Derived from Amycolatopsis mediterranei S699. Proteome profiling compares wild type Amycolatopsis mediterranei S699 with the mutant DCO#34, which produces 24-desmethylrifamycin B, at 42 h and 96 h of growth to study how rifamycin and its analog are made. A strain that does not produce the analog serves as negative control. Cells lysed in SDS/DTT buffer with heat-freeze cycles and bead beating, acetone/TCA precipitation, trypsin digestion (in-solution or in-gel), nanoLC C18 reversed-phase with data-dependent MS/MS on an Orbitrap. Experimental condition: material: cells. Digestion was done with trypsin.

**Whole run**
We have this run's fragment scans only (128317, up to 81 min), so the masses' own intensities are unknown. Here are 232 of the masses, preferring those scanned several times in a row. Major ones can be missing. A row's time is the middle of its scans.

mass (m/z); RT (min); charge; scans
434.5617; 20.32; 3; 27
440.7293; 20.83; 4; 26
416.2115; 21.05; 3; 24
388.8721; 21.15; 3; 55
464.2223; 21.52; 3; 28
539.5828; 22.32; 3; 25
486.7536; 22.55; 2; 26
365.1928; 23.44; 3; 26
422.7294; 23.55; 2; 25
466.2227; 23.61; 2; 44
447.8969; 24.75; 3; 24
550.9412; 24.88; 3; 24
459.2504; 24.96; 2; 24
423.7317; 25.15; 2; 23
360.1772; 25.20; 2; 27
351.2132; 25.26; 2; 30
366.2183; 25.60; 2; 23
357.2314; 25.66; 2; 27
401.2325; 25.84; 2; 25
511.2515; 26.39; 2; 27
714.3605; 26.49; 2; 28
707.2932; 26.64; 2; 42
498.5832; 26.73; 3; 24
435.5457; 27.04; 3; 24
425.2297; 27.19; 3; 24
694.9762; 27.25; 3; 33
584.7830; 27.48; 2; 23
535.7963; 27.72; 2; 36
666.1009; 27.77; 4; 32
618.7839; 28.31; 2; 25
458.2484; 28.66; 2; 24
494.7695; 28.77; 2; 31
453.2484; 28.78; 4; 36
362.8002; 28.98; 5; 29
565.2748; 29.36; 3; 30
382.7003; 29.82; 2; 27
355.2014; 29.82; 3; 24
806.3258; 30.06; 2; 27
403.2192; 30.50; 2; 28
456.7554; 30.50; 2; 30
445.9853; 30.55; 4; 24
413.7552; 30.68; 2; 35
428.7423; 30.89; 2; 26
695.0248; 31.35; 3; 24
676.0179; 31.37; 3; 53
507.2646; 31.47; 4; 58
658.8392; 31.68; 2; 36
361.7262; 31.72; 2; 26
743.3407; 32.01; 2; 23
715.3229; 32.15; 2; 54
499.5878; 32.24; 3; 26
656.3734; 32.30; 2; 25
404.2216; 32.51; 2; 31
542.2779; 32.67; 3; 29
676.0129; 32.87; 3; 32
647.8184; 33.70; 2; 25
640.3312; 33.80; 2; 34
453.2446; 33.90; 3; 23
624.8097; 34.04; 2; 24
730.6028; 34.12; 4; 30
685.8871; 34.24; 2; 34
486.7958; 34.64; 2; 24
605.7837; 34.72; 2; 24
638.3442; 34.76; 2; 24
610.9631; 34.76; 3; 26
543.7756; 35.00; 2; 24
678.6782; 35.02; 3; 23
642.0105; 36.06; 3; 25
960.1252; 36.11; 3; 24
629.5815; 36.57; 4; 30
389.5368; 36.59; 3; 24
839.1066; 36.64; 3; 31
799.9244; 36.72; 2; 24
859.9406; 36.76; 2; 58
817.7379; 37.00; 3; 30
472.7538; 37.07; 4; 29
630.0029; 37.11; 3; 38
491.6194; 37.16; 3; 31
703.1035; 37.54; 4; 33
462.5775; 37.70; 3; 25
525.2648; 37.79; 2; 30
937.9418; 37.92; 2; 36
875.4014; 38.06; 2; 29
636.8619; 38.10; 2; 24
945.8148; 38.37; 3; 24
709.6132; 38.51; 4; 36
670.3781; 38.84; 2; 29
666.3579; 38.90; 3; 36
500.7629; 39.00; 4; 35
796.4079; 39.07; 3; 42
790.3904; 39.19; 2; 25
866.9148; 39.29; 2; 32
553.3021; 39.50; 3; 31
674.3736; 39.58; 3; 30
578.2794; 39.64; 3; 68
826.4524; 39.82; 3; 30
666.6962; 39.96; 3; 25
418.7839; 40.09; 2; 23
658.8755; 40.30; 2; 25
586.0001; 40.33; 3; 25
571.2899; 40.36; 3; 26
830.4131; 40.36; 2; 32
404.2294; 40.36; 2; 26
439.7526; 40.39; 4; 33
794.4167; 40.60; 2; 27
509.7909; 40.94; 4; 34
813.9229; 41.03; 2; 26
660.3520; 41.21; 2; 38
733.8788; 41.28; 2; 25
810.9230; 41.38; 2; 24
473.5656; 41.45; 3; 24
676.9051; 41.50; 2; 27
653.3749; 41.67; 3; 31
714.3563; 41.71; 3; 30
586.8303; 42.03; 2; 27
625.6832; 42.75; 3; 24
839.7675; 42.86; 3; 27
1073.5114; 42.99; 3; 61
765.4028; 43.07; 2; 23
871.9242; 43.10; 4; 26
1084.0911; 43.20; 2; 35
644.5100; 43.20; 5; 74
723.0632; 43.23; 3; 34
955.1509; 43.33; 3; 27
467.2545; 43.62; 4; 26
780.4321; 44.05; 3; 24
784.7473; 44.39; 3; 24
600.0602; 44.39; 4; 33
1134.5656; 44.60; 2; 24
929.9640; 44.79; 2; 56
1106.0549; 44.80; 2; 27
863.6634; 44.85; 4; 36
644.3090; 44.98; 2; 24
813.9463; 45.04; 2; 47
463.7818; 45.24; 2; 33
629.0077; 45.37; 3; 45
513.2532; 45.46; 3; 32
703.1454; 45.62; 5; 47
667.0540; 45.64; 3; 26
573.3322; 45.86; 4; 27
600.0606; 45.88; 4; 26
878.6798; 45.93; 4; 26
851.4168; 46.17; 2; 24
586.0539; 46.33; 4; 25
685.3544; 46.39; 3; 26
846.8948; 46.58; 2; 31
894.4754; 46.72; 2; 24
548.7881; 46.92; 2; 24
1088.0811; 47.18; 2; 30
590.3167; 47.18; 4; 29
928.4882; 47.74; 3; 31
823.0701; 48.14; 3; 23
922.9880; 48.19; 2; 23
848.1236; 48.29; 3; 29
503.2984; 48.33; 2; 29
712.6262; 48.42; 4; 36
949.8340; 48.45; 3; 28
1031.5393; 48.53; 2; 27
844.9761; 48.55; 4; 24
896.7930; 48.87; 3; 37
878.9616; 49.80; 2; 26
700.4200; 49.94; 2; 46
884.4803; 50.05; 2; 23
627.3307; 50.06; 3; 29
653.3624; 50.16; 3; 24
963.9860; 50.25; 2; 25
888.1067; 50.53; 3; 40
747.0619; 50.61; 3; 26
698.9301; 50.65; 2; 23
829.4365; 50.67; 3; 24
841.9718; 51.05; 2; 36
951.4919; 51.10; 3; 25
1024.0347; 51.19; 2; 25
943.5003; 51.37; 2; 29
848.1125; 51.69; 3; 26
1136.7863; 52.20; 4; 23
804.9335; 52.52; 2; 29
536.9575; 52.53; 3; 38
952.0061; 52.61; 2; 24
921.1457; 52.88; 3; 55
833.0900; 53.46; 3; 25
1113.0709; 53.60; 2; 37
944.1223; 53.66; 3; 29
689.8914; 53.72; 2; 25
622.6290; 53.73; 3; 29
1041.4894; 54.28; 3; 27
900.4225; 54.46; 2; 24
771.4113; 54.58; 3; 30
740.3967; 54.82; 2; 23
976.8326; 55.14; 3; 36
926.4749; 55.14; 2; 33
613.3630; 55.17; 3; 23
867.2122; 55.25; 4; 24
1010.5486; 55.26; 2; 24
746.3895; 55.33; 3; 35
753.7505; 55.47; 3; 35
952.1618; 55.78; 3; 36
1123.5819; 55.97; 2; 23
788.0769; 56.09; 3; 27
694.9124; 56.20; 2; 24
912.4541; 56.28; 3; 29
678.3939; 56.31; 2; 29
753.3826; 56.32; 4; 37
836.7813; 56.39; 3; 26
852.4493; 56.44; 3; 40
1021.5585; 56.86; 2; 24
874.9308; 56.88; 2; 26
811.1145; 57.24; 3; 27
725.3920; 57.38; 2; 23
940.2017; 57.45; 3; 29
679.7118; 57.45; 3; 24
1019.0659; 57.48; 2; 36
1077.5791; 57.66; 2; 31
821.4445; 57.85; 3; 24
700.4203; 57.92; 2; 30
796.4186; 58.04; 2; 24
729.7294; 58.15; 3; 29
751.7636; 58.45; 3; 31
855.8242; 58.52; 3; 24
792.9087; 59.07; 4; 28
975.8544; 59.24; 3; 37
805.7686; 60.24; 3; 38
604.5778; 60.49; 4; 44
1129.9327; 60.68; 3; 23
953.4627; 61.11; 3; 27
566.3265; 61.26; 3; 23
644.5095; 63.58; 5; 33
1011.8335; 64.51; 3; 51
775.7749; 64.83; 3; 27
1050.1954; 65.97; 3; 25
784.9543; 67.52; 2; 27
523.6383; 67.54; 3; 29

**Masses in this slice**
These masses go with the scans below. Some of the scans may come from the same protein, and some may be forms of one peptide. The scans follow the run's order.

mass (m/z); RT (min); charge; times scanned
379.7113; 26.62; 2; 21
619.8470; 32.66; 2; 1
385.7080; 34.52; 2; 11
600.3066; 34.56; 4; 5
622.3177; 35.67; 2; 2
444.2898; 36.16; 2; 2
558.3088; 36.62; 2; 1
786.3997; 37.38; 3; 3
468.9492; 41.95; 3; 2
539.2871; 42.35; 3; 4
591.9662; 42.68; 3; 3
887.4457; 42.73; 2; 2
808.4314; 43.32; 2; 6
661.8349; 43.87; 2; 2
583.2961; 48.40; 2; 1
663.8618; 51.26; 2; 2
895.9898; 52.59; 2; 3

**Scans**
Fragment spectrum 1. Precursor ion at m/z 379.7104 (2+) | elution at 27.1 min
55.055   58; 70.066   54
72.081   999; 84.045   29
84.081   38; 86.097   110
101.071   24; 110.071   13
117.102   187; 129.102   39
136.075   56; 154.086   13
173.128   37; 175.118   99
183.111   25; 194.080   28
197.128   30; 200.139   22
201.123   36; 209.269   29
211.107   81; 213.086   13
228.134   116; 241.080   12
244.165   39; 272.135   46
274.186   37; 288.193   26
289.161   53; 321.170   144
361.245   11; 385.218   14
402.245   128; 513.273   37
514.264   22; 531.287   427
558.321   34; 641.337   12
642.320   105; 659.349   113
Suggested sequence: unknown

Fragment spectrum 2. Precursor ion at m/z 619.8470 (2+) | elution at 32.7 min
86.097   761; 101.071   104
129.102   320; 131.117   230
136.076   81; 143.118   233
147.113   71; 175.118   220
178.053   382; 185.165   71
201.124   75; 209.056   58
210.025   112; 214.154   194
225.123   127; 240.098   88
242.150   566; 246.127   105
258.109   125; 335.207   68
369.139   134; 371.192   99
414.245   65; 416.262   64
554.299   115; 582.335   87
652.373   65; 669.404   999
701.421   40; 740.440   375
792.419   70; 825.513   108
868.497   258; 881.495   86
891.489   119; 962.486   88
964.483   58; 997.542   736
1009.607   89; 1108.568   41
Suggested sequence: IQEQAPGVQLR 0.99
Peak identities:
669.404,y6
86.097,imm L/I
997.542,y9
242.150,b2
740.440,y7
868.497,y8
175.118,y1
214.154,a2
225.123,b2-NH3
258.109,QE internal
554.299,y10-H2O++
101.071,imm Q
371.192,b3
240.098,QE-H2O internal
335.207,y6++
652.373,y6-NH3
416.262,y3
1108.568,y10-NH3

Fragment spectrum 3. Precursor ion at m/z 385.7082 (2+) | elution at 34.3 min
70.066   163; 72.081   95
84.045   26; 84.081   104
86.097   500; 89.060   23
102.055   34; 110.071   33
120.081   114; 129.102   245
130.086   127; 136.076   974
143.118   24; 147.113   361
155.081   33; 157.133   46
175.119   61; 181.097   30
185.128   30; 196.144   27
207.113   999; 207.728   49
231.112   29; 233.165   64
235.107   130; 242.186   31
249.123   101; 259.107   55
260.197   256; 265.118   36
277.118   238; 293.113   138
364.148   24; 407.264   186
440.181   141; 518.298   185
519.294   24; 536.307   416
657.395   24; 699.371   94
Suggested sequence: no peptide assigned

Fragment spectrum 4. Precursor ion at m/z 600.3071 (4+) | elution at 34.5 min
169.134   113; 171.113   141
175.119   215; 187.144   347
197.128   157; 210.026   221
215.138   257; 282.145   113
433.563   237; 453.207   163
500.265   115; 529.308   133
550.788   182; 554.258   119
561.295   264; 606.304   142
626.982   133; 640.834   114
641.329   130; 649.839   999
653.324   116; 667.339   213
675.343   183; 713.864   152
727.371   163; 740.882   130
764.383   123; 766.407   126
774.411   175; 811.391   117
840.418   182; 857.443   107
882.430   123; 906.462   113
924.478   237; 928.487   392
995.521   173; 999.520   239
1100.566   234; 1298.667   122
Suggested sequence: no peptide assigned

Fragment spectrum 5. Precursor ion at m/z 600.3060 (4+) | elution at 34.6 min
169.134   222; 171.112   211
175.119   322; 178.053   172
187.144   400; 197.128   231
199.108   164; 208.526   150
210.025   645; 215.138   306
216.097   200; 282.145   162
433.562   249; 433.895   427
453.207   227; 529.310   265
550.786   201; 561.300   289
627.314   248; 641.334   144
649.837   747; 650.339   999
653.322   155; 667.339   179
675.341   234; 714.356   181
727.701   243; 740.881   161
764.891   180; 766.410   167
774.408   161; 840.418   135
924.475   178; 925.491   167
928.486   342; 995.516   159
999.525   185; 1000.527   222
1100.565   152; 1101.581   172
Suggested sequence: no peptide assigned

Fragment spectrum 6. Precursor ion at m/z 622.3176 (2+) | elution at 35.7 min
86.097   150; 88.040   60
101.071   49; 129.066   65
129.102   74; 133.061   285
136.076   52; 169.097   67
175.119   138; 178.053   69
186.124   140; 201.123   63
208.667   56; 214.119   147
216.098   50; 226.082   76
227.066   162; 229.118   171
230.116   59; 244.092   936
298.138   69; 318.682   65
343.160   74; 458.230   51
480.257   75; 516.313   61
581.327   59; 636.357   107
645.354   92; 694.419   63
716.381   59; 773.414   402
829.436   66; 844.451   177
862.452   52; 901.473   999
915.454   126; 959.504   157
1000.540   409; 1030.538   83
Suggested sequence: DQVGAGAEELVR 0.99
Peak identities:
901.473,y9
244.092,b2
1000.540,y10
773.414,y7
844.451,y8
227.066,b2-NH3
86.097,imm L/I
175.119,y1
645.354,y5
226.082,b2-H2O
343.160,b3
129.066,GA internal
516.313,y4
88.040,a1
216.098,a2
101.071,imm Q

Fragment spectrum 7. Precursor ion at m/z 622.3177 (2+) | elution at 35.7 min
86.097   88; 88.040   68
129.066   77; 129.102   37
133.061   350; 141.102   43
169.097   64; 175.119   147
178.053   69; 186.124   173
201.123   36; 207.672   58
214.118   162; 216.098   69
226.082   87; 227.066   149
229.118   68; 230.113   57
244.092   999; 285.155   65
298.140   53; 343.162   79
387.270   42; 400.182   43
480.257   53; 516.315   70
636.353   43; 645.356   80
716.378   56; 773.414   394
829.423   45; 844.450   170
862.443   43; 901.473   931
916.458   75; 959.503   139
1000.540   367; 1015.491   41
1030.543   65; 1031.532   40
Same precursor as scan 6 and at about the same time. The peaks in common include that scan's b3, y1, y4, y5, y7, y8, y9 and y10.
Suggested sequence: DQVGAGAEELVR 0.99
Peak identities:
244.092,b2
901.473,y9
773.414,y7
1000.540,y10
844.450,y8
227.066,b2-NH3
175.119,y1
86.097,imm L/I
226.082,b2-H2O
645.356,y5
343.162,b3
129.066,GA internal
516.315,y4
216.098,a2
88.040,a1
285.155,QVG internal
400.182,b4
387.270,y3

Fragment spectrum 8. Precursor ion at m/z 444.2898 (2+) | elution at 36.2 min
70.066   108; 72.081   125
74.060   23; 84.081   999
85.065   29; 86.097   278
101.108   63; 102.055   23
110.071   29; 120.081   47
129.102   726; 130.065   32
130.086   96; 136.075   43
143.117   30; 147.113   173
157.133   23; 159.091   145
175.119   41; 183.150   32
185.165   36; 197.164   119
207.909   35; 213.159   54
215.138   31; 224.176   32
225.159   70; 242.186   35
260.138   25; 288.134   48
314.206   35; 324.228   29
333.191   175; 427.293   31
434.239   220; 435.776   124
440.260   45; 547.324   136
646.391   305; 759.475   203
Suggested sequence: KLVITWK 0.99
Peak identities:
84.081,imm K-NH3
129.102,y1-H2O
646.391,y5
86.097,imm L/I
434.239,y3
759.475,y6
333.191,y2
147.113,y1
159.091,imm W
547.324,y4
72.081,imm V
435.776,p-NH3++
130.086,y1-NH3
225.159,b2-NH3
101.108,a1
213.159,LV internal
288.134,TW internal
185.165,LV-CO internal
314.206,VIT internal
242.186,b2
224.176,b2-H2O
215.138,IT internal
427.293,LVIT internal
324.228,b3-NH3
260.138,TW-CO internal
74.060,imm T

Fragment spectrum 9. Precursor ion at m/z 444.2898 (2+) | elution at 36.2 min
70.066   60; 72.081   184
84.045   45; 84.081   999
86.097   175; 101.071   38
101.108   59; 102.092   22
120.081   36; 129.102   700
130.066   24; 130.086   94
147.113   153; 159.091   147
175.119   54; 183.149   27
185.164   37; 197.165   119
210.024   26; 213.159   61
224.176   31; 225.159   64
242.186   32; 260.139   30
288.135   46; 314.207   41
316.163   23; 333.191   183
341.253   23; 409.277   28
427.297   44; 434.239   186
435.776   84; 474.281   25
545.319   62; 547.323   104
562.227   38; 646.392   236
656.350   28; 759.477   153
The same precursor as scan 8 and at about the same time. Recurring here: that scan's b2, y1, y2, y3, y4, y5 and y6.
Suggested sequence: KLVITWK 0.99
Peak identities:
84.081,imm K-NH3
129.102,y1-H2O
646.392,y5
434.239,y3
72.081,imm V
333.191,y2
86.097,imm L/I
147.113,y1
759.477,y6
159.091,imm W
547.323,y4
130.086,y1-NH3
435.776,p-NH3++
225.159,b2-NH3
213.159,LV internal
101.108,a1
288.135,TW internal
314.207,VIT internal
185.164,LV-CO internal
242.186,b2
224.176,b2-H2O
260.139,TW-CO internal
316.163,y2-NH3
341.253,b3

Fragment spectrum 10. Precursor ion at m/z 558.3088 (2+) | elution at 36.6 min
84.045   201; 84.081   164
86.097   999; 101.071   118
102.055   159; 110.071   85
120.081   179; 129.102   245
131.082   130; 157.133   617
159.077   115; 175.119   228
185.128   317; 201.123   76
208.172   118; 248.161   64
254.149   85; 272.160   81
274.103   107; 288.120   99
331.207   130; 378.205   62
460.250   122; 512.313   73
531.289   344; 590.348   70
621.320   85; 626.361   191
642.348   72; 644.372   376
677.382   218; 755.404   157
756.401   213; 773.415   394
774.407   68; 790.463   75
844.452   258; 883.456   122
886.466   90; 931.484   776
Suggested sequence: ALSAELAEGVR 0.99
Peak identities:
86.097,imm L/I
931.484,y9
157.133,a2
773.415,y7
644.372,y6
531.289,y5
185.128,b2
844.452,y8
175.119,y1
84.045,imm E-H2O
626.361,y6-H2O
102.055,imm E
755.404,y7-H2O
331.207,y3
131.082,SA-CO internal
460.250,y4
159.077,SA internal
288.120,SAE internal
254.149,b3-H2O
272.160,b3
201.123,LS internal
378.205,y7-H2O++

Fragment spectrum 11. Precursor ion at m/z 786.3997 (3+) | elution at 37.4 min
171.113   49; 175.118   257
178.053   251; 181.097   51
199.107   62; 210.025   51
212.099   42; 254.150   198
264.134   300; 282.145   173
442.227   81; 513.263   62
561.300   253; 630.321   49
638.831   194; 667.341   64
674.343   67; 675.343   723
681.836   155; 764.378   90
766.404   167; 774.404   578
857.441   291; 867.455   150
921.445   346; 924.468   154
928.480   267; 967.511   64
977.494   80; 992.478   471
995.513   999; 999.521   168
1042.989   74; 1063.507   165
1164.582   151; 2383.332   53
Suggested sequence: LTVTHDVTGAPTTAAM[Oxidation]VNGSLER 0.99
Peak identities:
995.513,b10
675.343,y6
774.404,y7
992.478,y9
921.445,y8
857.441,y8-CH4SO
928.480,y9-CH4SO
175.118,y1
561.300,y5
638.831,b13-H2O++
999.521,y10-CH4SO
766.404,b7
1063.507,y10
681.836,y13++
924.468,b9
1164.582,y11
867.455,b8
442.227,PTTAA internal
977.494,b10-H2O
674.343,b14-H2O++
667.341,b6
199.107,PT internal
181.097,PT-H2O internal
171.113,PT-CO internal

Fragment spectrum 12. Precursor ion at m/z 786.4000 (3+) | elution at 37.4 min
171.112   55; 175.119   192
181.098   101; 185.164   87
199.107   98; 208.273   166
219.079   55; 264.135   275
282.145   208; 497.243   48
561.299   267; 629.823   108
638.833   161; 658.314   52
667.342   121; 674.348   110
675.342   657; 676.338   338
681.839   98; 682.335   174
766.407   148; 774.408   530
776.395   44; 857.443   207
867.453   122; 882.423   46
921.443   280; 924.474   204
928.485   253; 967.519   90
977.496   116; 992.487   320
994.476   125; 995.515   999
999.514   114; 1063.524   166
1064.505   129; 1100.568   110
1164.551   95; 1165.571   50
The same precursor as scan 11 and at about the same time. Shared peaks include scan 11's y1, y5, y6, y7, y8, y9, y10 and y13++.
Suggested sequence: LTVTHDVTGAPTTAAM[Oxidation]VNGSLER 0.99
Peak identities:
995.515,b10
675.342,y6
774.408,y7
992.487,y9
921.443,y8
561.299,y5
928.485,y9-CH4SO
857.443,y8-CH4SO
924.474,b9
175.119,y1
1063.524,y10
638.833,b13-H2O++
766.407,b7
867.453,b8
667.342,b6
977.496,b10-H2O
674.348,b14-H2O++
1100.568,y11-CH4SO
181.098,PT-H2O internal
681.839,y13++
199.107,PT internal
1164.551,y11
967.519,a10
171.112,PT-CO internal
219.079,AM[Oxidation] internal
658.314,y6-NH3

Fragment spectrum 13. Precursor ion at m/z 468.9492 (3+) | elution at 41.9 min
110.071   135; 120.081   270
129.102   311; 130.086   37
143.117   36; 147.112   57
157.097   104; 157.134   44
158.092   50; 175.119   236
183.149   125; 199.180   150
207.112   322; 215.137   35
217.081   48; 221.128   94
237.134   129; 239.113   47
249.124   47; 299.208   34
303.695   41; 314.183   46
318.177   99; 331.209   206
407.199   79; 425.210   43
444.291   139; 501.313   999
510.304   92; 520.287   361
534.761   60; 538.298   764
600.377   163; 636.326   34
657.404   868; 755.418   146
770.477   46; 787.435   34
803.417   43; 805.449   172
Suggested sequence: VHTSLPIGVGLGVR 0.99
Peak identities:
501.313,y5
657.404,y7
538.298,b5
520.287,b5-H2O
129.102,GV-CO internal
175.119,y1
331.209,y3
805.449,b8
600.377,y6
444.291,y4
110.071,imm H
237.134,b2
157.097,GV internal
318.177,b6++
510.304,a5
407.199,b4-H2O
158.092,y1-NH3
239.113,HT internal
314.183,y3-NH3
770.477,y8
425.210,b4
787.435,b8-H2O

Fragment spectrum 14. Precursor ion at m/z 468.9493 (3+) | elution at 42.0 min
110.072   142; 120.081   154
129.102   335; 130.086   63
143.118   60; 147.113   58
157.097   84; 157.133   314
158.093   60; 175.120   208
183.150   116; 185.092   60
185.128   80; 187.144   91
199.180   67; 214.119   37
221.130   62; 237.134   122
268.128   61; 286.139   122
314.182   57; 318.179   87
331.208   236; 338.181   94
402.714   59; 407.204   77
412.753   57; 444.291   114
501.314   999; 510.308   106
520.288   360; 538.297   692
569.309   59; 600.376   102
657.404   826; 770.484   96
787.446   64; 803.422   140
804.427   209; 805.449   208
Same precursor as scan 13 and at about the same time. The peaks in common include scan 13's b8, y1, y3, y4, y5, y6, y7 and y8.
Suggested sequence: VHTSLPIGVGLGVR 0.99
Peak identities:
501.314,y5
657.404,y7
538.297,b5
520.288,b5-H2O
129.102,GV-CO internal
331.208,y3
805.449,b8
175.120,y1
110.072,imm H
237.134,b2
444.291,y4
600.376,y6
770.484,y8
338.181,b3
318.179,b6++
157.097,GV internal
407.204,b4-H2O
787.446,b8-H2O
158.093,y1-NH3
314.182,y3-NH3
214.119,GVG internal

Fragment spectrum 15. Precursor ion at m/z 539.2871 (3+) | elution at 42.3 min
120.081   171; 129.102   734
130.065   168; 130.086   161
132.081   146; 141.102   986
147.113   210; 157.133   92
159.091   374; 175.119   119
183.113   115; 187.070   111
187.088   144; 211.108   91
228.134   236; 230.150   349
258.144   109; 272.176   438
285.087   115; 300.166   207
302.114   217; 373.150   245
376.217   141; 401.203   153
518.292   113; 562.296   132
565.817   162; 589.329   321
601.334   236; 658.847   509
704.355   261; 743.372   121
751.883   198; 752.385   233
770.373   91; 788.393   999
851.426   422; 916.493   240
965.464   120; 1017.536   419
Suggested sequence: IWDAITKPEWTQK 0.99
Peak identities:
788.393,y6
129.102,y1-H2O
658.847,y11++
272.176,a2
1017.536,y8
159.091,imm W
230.150,TK internal
373.150,WDA internal
916.493,y7
601.334,y10++
752.385,y12++ isotope
302.114,WD internal
147.113,y1
300.166,b2
751.883,y12++
565.817,y9++
130.086,y1-NH3
401.203,DAIT internal
376.217,y3
562.296,y4
743.372,y12-NH3++
187.070,DA internal
258.144,y2-NH3
770.373,y6-H2O

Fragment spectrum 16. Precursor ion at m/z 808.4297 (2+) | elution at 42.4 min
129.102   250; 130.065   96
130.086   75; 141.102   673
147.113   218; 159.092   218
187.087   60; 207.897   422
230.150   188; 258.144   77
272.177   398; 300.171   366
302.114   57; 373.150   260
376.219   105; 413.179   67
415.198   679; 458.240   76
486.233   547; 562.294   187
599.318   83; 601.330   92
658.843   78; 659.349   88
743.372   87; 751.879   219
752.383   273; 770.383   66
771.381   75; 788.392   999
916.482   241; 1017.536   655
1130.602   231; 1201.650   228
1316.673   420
Same neutral mass as scan 15, at another charge and at about the same time. The peaks in common include that scan's y3, y4, y6, y7, y8, y10++, y11++ and y12++.
Suggested sequence: IWDAITKPEWTQK 0.99
Peak identities:
788.392,y6
415.198,b3
1017.536,y8
486.233,b4
1316.673,y11
272.177,a2
300.171,b2
752.383,y12++ isotope
373.150,WDA internal
129.102,y1-H2O
916.482,y7
1130.602,y9
1201.650,y10
751.879,y12++
159.092,imm W
147.113,y1
230.150,TK internal
562.294,y4
376.219,y3
601.330,y10++
659.349,y11++ isotope
743.372,y12-NH3++
599.318,b5
658.843,y11++
258.144,y2-NH3
458.240,a4
130.086,y1-NH3
413.179,PEW internal
770.383,y6-H2O
302.114,WD internal

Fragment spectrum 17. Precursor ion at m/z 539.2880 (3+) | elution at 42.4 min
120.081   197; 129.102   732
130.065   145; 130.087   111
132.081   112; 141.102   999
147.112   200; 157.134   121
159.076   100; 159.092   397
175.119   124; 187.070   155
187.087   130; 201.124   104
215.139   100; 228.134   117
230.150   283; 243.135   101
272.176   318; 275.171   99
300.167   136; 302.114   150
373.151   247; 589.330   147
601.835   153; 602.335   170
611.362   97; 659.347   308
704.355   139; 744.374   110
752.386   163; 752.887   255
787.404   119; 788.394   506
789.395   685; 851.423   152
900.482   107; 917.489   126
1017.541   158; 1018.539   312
Same neutral mass as scan 16, at another charge and at about the same time. Shared peaks include that scan's b2, y1, y6 and y8.
Suggested sequence: IWDAITKPEWTQK 0.90
Peak identities:
129.102,y1-H2O
788.394,y6
159.092,imm W
272.176,a2
373.151,WDA internal
147.112,y1
1017.541,y8
300.167,b2
130.087,y1-NH3
275.171,y2

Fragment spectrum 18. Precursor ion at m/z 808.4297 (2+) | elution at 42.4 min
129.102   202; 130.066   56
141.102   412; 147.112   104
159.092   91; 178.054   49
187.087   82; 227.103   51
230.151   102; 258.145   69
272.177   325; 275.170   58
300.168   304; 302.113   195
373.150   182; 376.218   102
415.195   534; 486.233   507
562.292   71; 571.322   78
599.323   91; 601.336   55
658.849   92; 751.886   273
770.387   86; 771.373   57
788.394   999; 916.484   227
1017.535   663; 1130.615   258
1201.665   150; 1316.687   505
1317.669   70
The same precursor as scan 16 and at about the same time. Recurring here: scan 16's y7, y8, y9, y10, y10++, y11, y11++ and y12++.
Suggested sequence: IWDAITKPEWTQK 0.99
Peak identities:
788.394,y6
1017.535,y8
415.195,b3
486.233,b4
1316.687,y11
272.177,a2
300.168,b2
751.886,y12++
1130.615,y9
916.484,y7
129.102,y1-H2O
302.113,WD internal
373.150,WDA internal
1201.665,y10
147.112,y1
230.151,TK internal
376.218,y3
658.849,y11++
599.323,b5
159.092,imm W
770.387,y6-H2O
571.322,a5
562.292,y4
258.145,y2-NH3
275.170,y2
771.373,y6-NH3
601.336,y10++
227.103,PE internal

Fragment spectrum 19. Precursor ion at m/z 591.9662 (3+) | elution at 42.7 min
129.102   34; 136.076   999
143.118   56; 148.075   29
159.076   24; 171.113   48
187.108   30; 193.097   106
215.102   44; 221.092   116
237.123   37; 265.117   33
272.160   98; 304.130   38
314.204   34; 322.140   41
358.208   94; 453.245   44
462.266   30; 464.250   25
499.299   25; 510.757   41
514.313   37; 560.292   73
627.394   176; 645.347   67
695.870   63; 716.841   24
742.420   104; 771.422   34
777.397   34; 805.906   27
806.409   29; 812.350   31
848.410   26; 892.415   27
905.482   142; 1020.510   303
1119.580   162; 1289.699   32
Suggested sequence: YGYTGLVDYDLRPGGK 0.99
Peak identities:
136.076,imm Y
1020.510,y9
627.394,y6
1119.580,y10
905.482,y8
221.092,b2
193.097,a2
742.420,y7
272.160,TGL internal
358.208,y4
560.292,y10++
645.347,y12++
695.870,y13++
143.118,GL-CO internal
171.113,GL internal
215.102,VD internal
453.245,y8++
322.140,GYT internal
510.757,y9++
304.130,GYT-H2O internal
237.123,YT-CO internal
514.313,y5
777.397,y14++
314.204,y6++
129.102,y1-H2O
265.117,YT internal
1289.699,y12
187.108,y2-NH3
806.409,y15++ isotope
805.906,y15++
464.250,y13+++
159.076,TG internal

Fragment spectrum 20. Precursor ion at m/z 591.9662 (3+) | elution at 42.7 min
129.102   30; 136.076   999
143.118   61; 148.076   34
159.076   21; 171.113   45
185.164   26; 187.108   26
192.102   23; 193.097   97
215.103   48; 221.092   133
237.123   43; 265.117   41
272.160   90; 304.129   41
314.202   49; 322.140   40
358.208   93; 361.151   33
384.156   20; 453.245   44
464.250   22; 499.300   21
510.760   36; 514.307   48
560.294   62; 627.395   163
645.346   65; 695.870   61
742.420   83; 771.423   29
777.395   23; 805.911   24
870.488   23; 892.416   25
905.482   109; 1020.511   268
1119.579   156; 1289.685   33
The same precursor as scan 19 and at about the same time. The peaks in common include scan 19's y10, y10++, y12, y12++, y13++, y13+++, y14++ and y15++.
Suggested sequence: YGYTGLVDYDLRPGGK 0.99
Peak identities:
136.076,imm Y
1020.511,y9
627.395,y6
1119.579,y10
221.092,b2
905.482,y8
193.097,a2
358.208,y4
272.160,TGL internal
742.420,y7
645.346,y12++
560.294,y10++
695.870,y13++
143.118,GL-CO internal
314.202,y6++
215.103,VD internal
514.307,y5
171.113,GL internal
453.245,y8++
237.123,YT-CO internal
304.129,GYT-H2O internal
265.117,YT internal
322.140,GYT internal
510.760,y9++
1289.685,y12
129.102,y1-H2O
187.108,y2-NH3
805.911,y15++
777.395,y14++
464.250,y13+++
159.076,TG internal
384.156,b3

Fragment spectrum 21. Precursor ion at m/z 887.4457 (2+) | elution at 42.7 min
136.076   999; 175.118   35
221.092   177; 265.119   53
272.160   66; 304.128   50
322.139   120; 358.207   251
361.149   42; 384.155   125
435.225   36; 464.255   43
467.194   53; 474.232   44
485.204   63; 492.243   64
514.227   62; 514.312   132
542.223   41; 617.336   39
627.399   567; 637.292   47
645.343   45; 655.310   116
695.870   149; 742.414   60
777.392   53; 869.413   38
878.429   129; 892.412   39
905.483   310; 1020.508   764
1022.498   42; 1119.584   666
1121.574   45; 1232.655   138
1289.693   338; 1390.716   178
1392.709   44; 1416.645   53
The same neutral mass as scan 19, at another charge and at about the same time. Shared peaks include that scan's y7, y8, y9, y10, y12, y12++, y13++ and y14++.
Suggested sequence: YGYTGLVDYDLRPGGK 0.99
Peak identities:
136.076,imm Y
1020.508,y9
1119.584,y10
627.399,y6
1289.693,y12
905.483,y8
358.207,y4
1390.716,y13
221.092,b2
695.870,y13++
1232.655,y11
514.312,y5
878.429,p-H2O++
384.155,b3
322.139,GYT internal
655.310,b6
272.160,TGL internal
485.204,b4
514.227,a5
742.414,y7
265.119,YT internal
777.392,y14++
467.194,b4-H2O
304.128,GYT-H2O internal
637.292,b6-H2O
645.343,y12++
542.223,b5
869.413,b8
435.225,YTGL internal

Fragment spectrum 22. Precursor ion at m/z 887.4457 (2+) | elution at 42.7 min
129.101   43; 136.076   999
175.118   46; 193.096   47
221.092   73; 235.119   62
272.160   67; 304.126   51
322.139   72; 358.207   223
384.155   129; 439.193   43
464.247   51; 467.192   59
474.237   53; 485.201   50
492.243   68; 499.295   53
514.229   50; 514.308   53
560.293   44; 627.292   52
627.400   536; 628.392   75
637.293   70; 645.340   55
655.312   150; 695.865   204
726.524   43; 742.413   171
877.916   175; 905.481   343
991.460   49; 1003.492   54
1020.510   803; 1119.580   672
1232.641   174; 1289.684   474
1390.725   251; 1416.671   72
The same precursor as scan 21 and at about the same time. Shared peaks include that scan's y8, y9, y10, y11, y12, y12++, y13 and y13++.
Suggested sequence: YGYTGLVDYDLRPGGK 0.99
Peak identities:
136.076,imm Y
1020.510,y9
1119.580,y10
627.400,y6
1289.684,y12
905.481,y8
1390.725,y13
358.207,y4
695.865,y13++
1232.641,y11
742.413,y7
655.312,b6
384.155,b3
221.092,b2
322.139,GYT internal
1416.671,b12
637.293,b6-H2O
272.160,TGL internal
467.192,b4-H2O
645.340,y12++
1003.492,y9-NH3
514.308,y5
304.126,GYT-H2O internal
485.201,b4
193.096,a2
560.293,y10++
129.101,y1-H2O

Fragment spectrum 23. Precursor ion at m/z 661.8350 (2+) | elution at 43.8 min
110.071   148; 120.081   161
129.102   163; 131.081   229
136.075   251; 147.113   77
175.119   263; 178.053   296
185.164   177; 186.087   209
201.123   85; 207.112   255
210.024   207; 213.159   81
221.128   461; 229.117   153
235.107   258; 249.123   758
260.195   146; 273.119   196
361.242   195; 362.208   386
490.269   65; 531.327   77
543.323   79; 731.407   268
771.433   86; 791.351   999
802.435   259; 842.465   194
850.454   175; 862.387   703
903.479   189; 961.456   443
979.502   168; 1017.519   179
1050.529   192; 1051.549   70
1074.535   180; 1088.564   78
Suggested sequence: TFLVAPSSSEER 0.90
Peak identities:
791.351,y7
249.123,b2
862.387,y8
221.128,a2
961.456,y9
362.208,b3
175.119,y1
1074.535,y10
185.164,LV-CO internal
120.081,imm F
213.159,LV internal

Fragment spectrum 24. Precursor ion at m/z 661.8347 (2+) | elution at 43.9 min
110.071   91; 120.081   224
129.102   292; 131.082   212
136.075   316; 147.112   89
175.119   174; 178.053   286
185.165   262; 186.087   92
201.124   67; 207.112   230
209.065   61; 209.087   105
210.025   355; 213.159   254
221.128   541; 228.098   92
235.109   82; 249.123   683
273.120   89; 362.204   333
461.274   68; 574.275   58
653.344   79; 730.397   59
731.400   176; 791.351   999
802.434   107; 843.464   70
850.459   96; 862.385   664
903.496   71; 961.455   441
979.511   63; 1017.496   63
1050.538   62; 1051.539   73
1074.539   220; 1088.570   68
The same precursor as scan 23 and at about the same time. Shared peaks include that scan's b2, b3, y1, y7, y8, y9 and y10.
Suggested sequence: TFLVAPSSSEER 0.90
Peak identities:
791.351,y7
249.123,b2
862.385,y8
221.128,a2
961.455,y9
362.204,b3
185.165,LV-CO internal
213.159,LV internal
120.081,imm F
1074.539,y10
175.119,y1
461.274,b4

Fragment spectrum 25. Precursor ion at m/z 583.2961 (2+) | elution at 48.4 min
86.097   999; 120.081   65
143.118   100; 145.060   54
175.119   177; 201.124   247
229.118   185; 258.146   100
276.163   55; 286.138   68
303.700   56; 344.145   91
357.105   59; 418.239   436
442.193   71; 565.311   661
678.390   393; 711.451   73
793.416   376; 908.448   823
Suggested sequence: SGLDDLFAATR 0.99
Peak identities:
86.097,imm L/I
908.448,y8
565.311,y5
418.239,y4
678.390,y6
793.416,y7
201.124,LD-CO internal
229.118,LD internal
175.119,y1
258.146,b3
344.145,LDD internal
286.138,GLD internal
120.081,imm F
276.163,y2
145.060,b2

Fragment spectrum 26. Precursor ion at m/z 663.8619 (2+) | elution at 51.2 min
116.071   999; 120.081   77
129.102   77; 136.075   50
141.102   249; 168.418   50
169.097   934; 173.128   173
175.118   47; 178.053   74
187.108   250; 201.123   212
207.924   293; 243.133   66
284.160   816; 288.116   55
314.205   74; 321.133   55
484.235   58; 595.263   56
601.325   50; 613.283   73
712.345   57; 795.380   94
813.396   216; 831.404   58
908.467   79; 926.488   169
Suggested sequence: SLLETGETIVPAP 0.99
Peak identities:
116.071,y1
169.097,y2-H2O
284.160,y3
187.108,y2
813.396,b8-H2O
201.123,b2
173.128,a2
926.488,b9-H2O
314.205,b3
243.133,LE internal
831.404,b8
712.345,b7-H2O
288.116,ETG internal
601.325,b6

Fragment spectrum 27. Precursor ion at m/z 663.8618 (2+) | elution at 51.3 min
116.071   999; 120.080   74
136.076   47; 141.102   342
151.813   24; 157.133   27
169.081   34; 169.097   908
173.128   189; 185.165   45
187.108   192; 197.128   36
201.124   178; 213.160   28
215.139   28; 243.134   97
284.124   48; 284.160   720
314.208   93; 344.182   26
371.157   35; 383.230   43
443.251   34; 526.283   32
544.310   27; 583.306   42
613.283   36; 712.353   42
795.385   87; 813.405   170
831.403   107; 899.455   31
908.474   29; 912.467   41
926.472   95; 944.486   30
Same precursor as scan 26 and at about the same time. Shared peaks include that scan's b2, b3, b8, y1, y2 and y3.
Suggested sequence: SLLETGETIVPAP 0.99
Peak identities:
116.071,y1
169.097,y2-H2O
284.160,y3
187.108,y2
173.128,a2
201.124,b2
813.405,b8-H2O
831.403,b8
243.134,LE internal
314.208,b3
185.165,IV-CO internal
383.230,y4
583.306,b6-H2O
712.353,b7-H2O
197.128,VP internal
443.251,b4
526.283,b5-H2O
944.486,b9
213.160,IV internal
215.139,TI internal
344.182,LET internal

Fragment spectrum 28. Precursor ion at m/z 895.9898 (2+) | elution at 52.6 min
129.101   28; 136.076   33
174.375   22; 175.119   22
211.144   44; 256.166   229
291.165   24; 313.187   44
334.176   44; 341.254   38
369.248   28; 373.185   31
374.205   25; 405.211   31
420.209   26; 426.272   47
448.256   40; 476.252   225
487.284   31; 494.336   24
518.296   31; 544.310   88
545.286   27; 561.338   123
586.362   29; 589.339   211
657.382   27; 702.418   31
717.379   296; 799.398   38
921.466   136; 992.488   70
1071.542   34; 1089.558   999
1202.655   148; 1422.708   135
Suggested sequence: AALIGYLPAGFPTVEGSK 0.99
Peak identities:
1089.558,y11
717.379,y7
256.166,b3
589.339,b6
1202.655,y12
921.466,y9
1422.708,y14
561.338,a6
992.488,y10
426.272,b5
334.176,IGY internal
211.144,LP internal
341.254,a4
1071.542,y11-H2O
136.076,imm Y
702.418,b7
373.185,PAGF internal
369.248,b4
129.101,y1-H2O
545.286,y11++
420.209,y4
374.205,YLP internal
291.165,y3

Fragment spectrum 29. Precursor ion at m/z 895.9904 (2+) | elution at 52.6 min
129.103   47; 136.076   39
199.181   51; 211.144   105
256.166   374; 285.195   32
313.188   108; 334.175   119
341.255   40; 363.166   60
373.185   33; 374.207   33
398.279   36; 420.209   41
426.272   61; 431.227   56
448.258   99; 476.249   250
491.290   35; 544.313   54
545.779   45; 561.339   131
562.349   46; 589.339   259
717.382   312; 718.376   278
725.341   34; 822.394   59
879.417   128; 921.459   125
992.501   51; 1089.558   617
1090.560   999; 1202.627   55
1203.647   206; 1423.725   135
The same precursor as scan 28 and at about the same time. Shared peaks include that scan's b3, b5, b6, y4, y7, y9, y10 and y11.
Suggested sequence: AALIGYLPAGFPTVEGSK 0.90
Peak identities:
1089.558,y11
256.166,b3
717.382,y7
589.339,b6
561.339,a6
921.459,y9
334.175,IGY internal
426.272,b5
431.227,GYLP internal
1202.627,y12
992.501,y10
129.103,y1-H2O
420.209,y4
136.076,imm Y
398.279,a5
374.207,YLP internal
373.185,PAGF internal

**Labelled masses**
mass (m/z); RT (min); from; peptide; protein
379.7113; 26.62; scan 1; not assigned; -
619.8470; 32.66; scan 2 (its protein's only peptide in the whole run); IQEQAPGVQLR; LysR family transcriptional regulator (A0A9R0U9B4) (rests on one peptide)
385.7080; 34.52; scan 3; not assigned; -
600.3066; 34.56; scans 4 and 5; not assigned; -
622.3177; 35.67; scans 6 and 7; DQVGAGAEELVR; trpA
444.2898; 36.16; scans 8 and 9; KLVITWK; Activator of Hsp90 ATPase homologue 1/2-like C-terminal domain-containing protein (A0A9R0U6J3)
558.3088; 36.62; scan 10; ALSAELAEGVR; trpA
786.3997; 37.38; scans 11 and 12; LTVTHDVTGAPTTAAM[Oxidation]VNGSLER; Activator of Hsp90 ATPase homologue 1/2-like C-terminal domain-containing protein (A0A9R0U6J3)
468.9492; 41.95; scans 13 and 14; VHTSLPIGVGLGVR; trpA
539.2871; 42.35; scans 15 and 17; IWDAITKPEWTQK; Activator of Hsp90 ATPase homologue 1/2-like C-terminal domain-containing protein (A0A9R0U6J3)
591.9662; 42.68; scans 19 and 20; YGYTGLVDYDLRPGGK; Activator of Hsp90 ATPase homologue 1/2-like C-terminal domain-containing protein (A0A9R0U6J3)
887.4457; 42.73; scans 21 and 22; YGYTGLVDYDLRPGGK; Activator of Hsp90 ATPase homologue 1/2-like C-terminal domain-containing protein (A0A9R0U6J3)
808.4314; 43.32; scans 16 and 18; IWDAITKPEWTQK; Activator of Hsp90 ATPase homologue 1/2-like C-terminal domain-containing protein (A0A9R0U6J3)
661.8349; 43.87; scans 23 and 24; TFLVAPSSSEER; trpA
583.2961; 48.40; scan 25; SGLDDLFAATR; trpA
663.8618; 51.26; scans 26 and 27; SLLETGETIVPAP; Activator of Hsp90 ATPase homologue 1/2-like C-terminal domain-containing protein (A0A9R0U6J3)
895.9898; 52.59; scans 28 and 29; AALIGYLPAGFPTVEGSK; trpA

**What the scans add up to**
- Scans 6, 7, 10, 13, 14, 23, 24, 25, 28 and 29: 6 peptides of Tryptophan synthase alpha chain (trpA, A0A9R0NUF0). These scans cover residues 2-12, 17-34, 149-160, 185-196, 200-213 and 247-257 of its 263 residues.
- Scans 8, 9, 11, 12, 15, 16, 17, 18, 19, 20, 21, 22, 26 and 27: 5 peptides of Activator of Hsp90 ATPase homologue 1/2-like C-terminal domain-containing protein (RAM_05885, A0A9R0U6J3). These scans cover residues 19-47, 78-84, 114-136 and 158-170 of its 170 residues.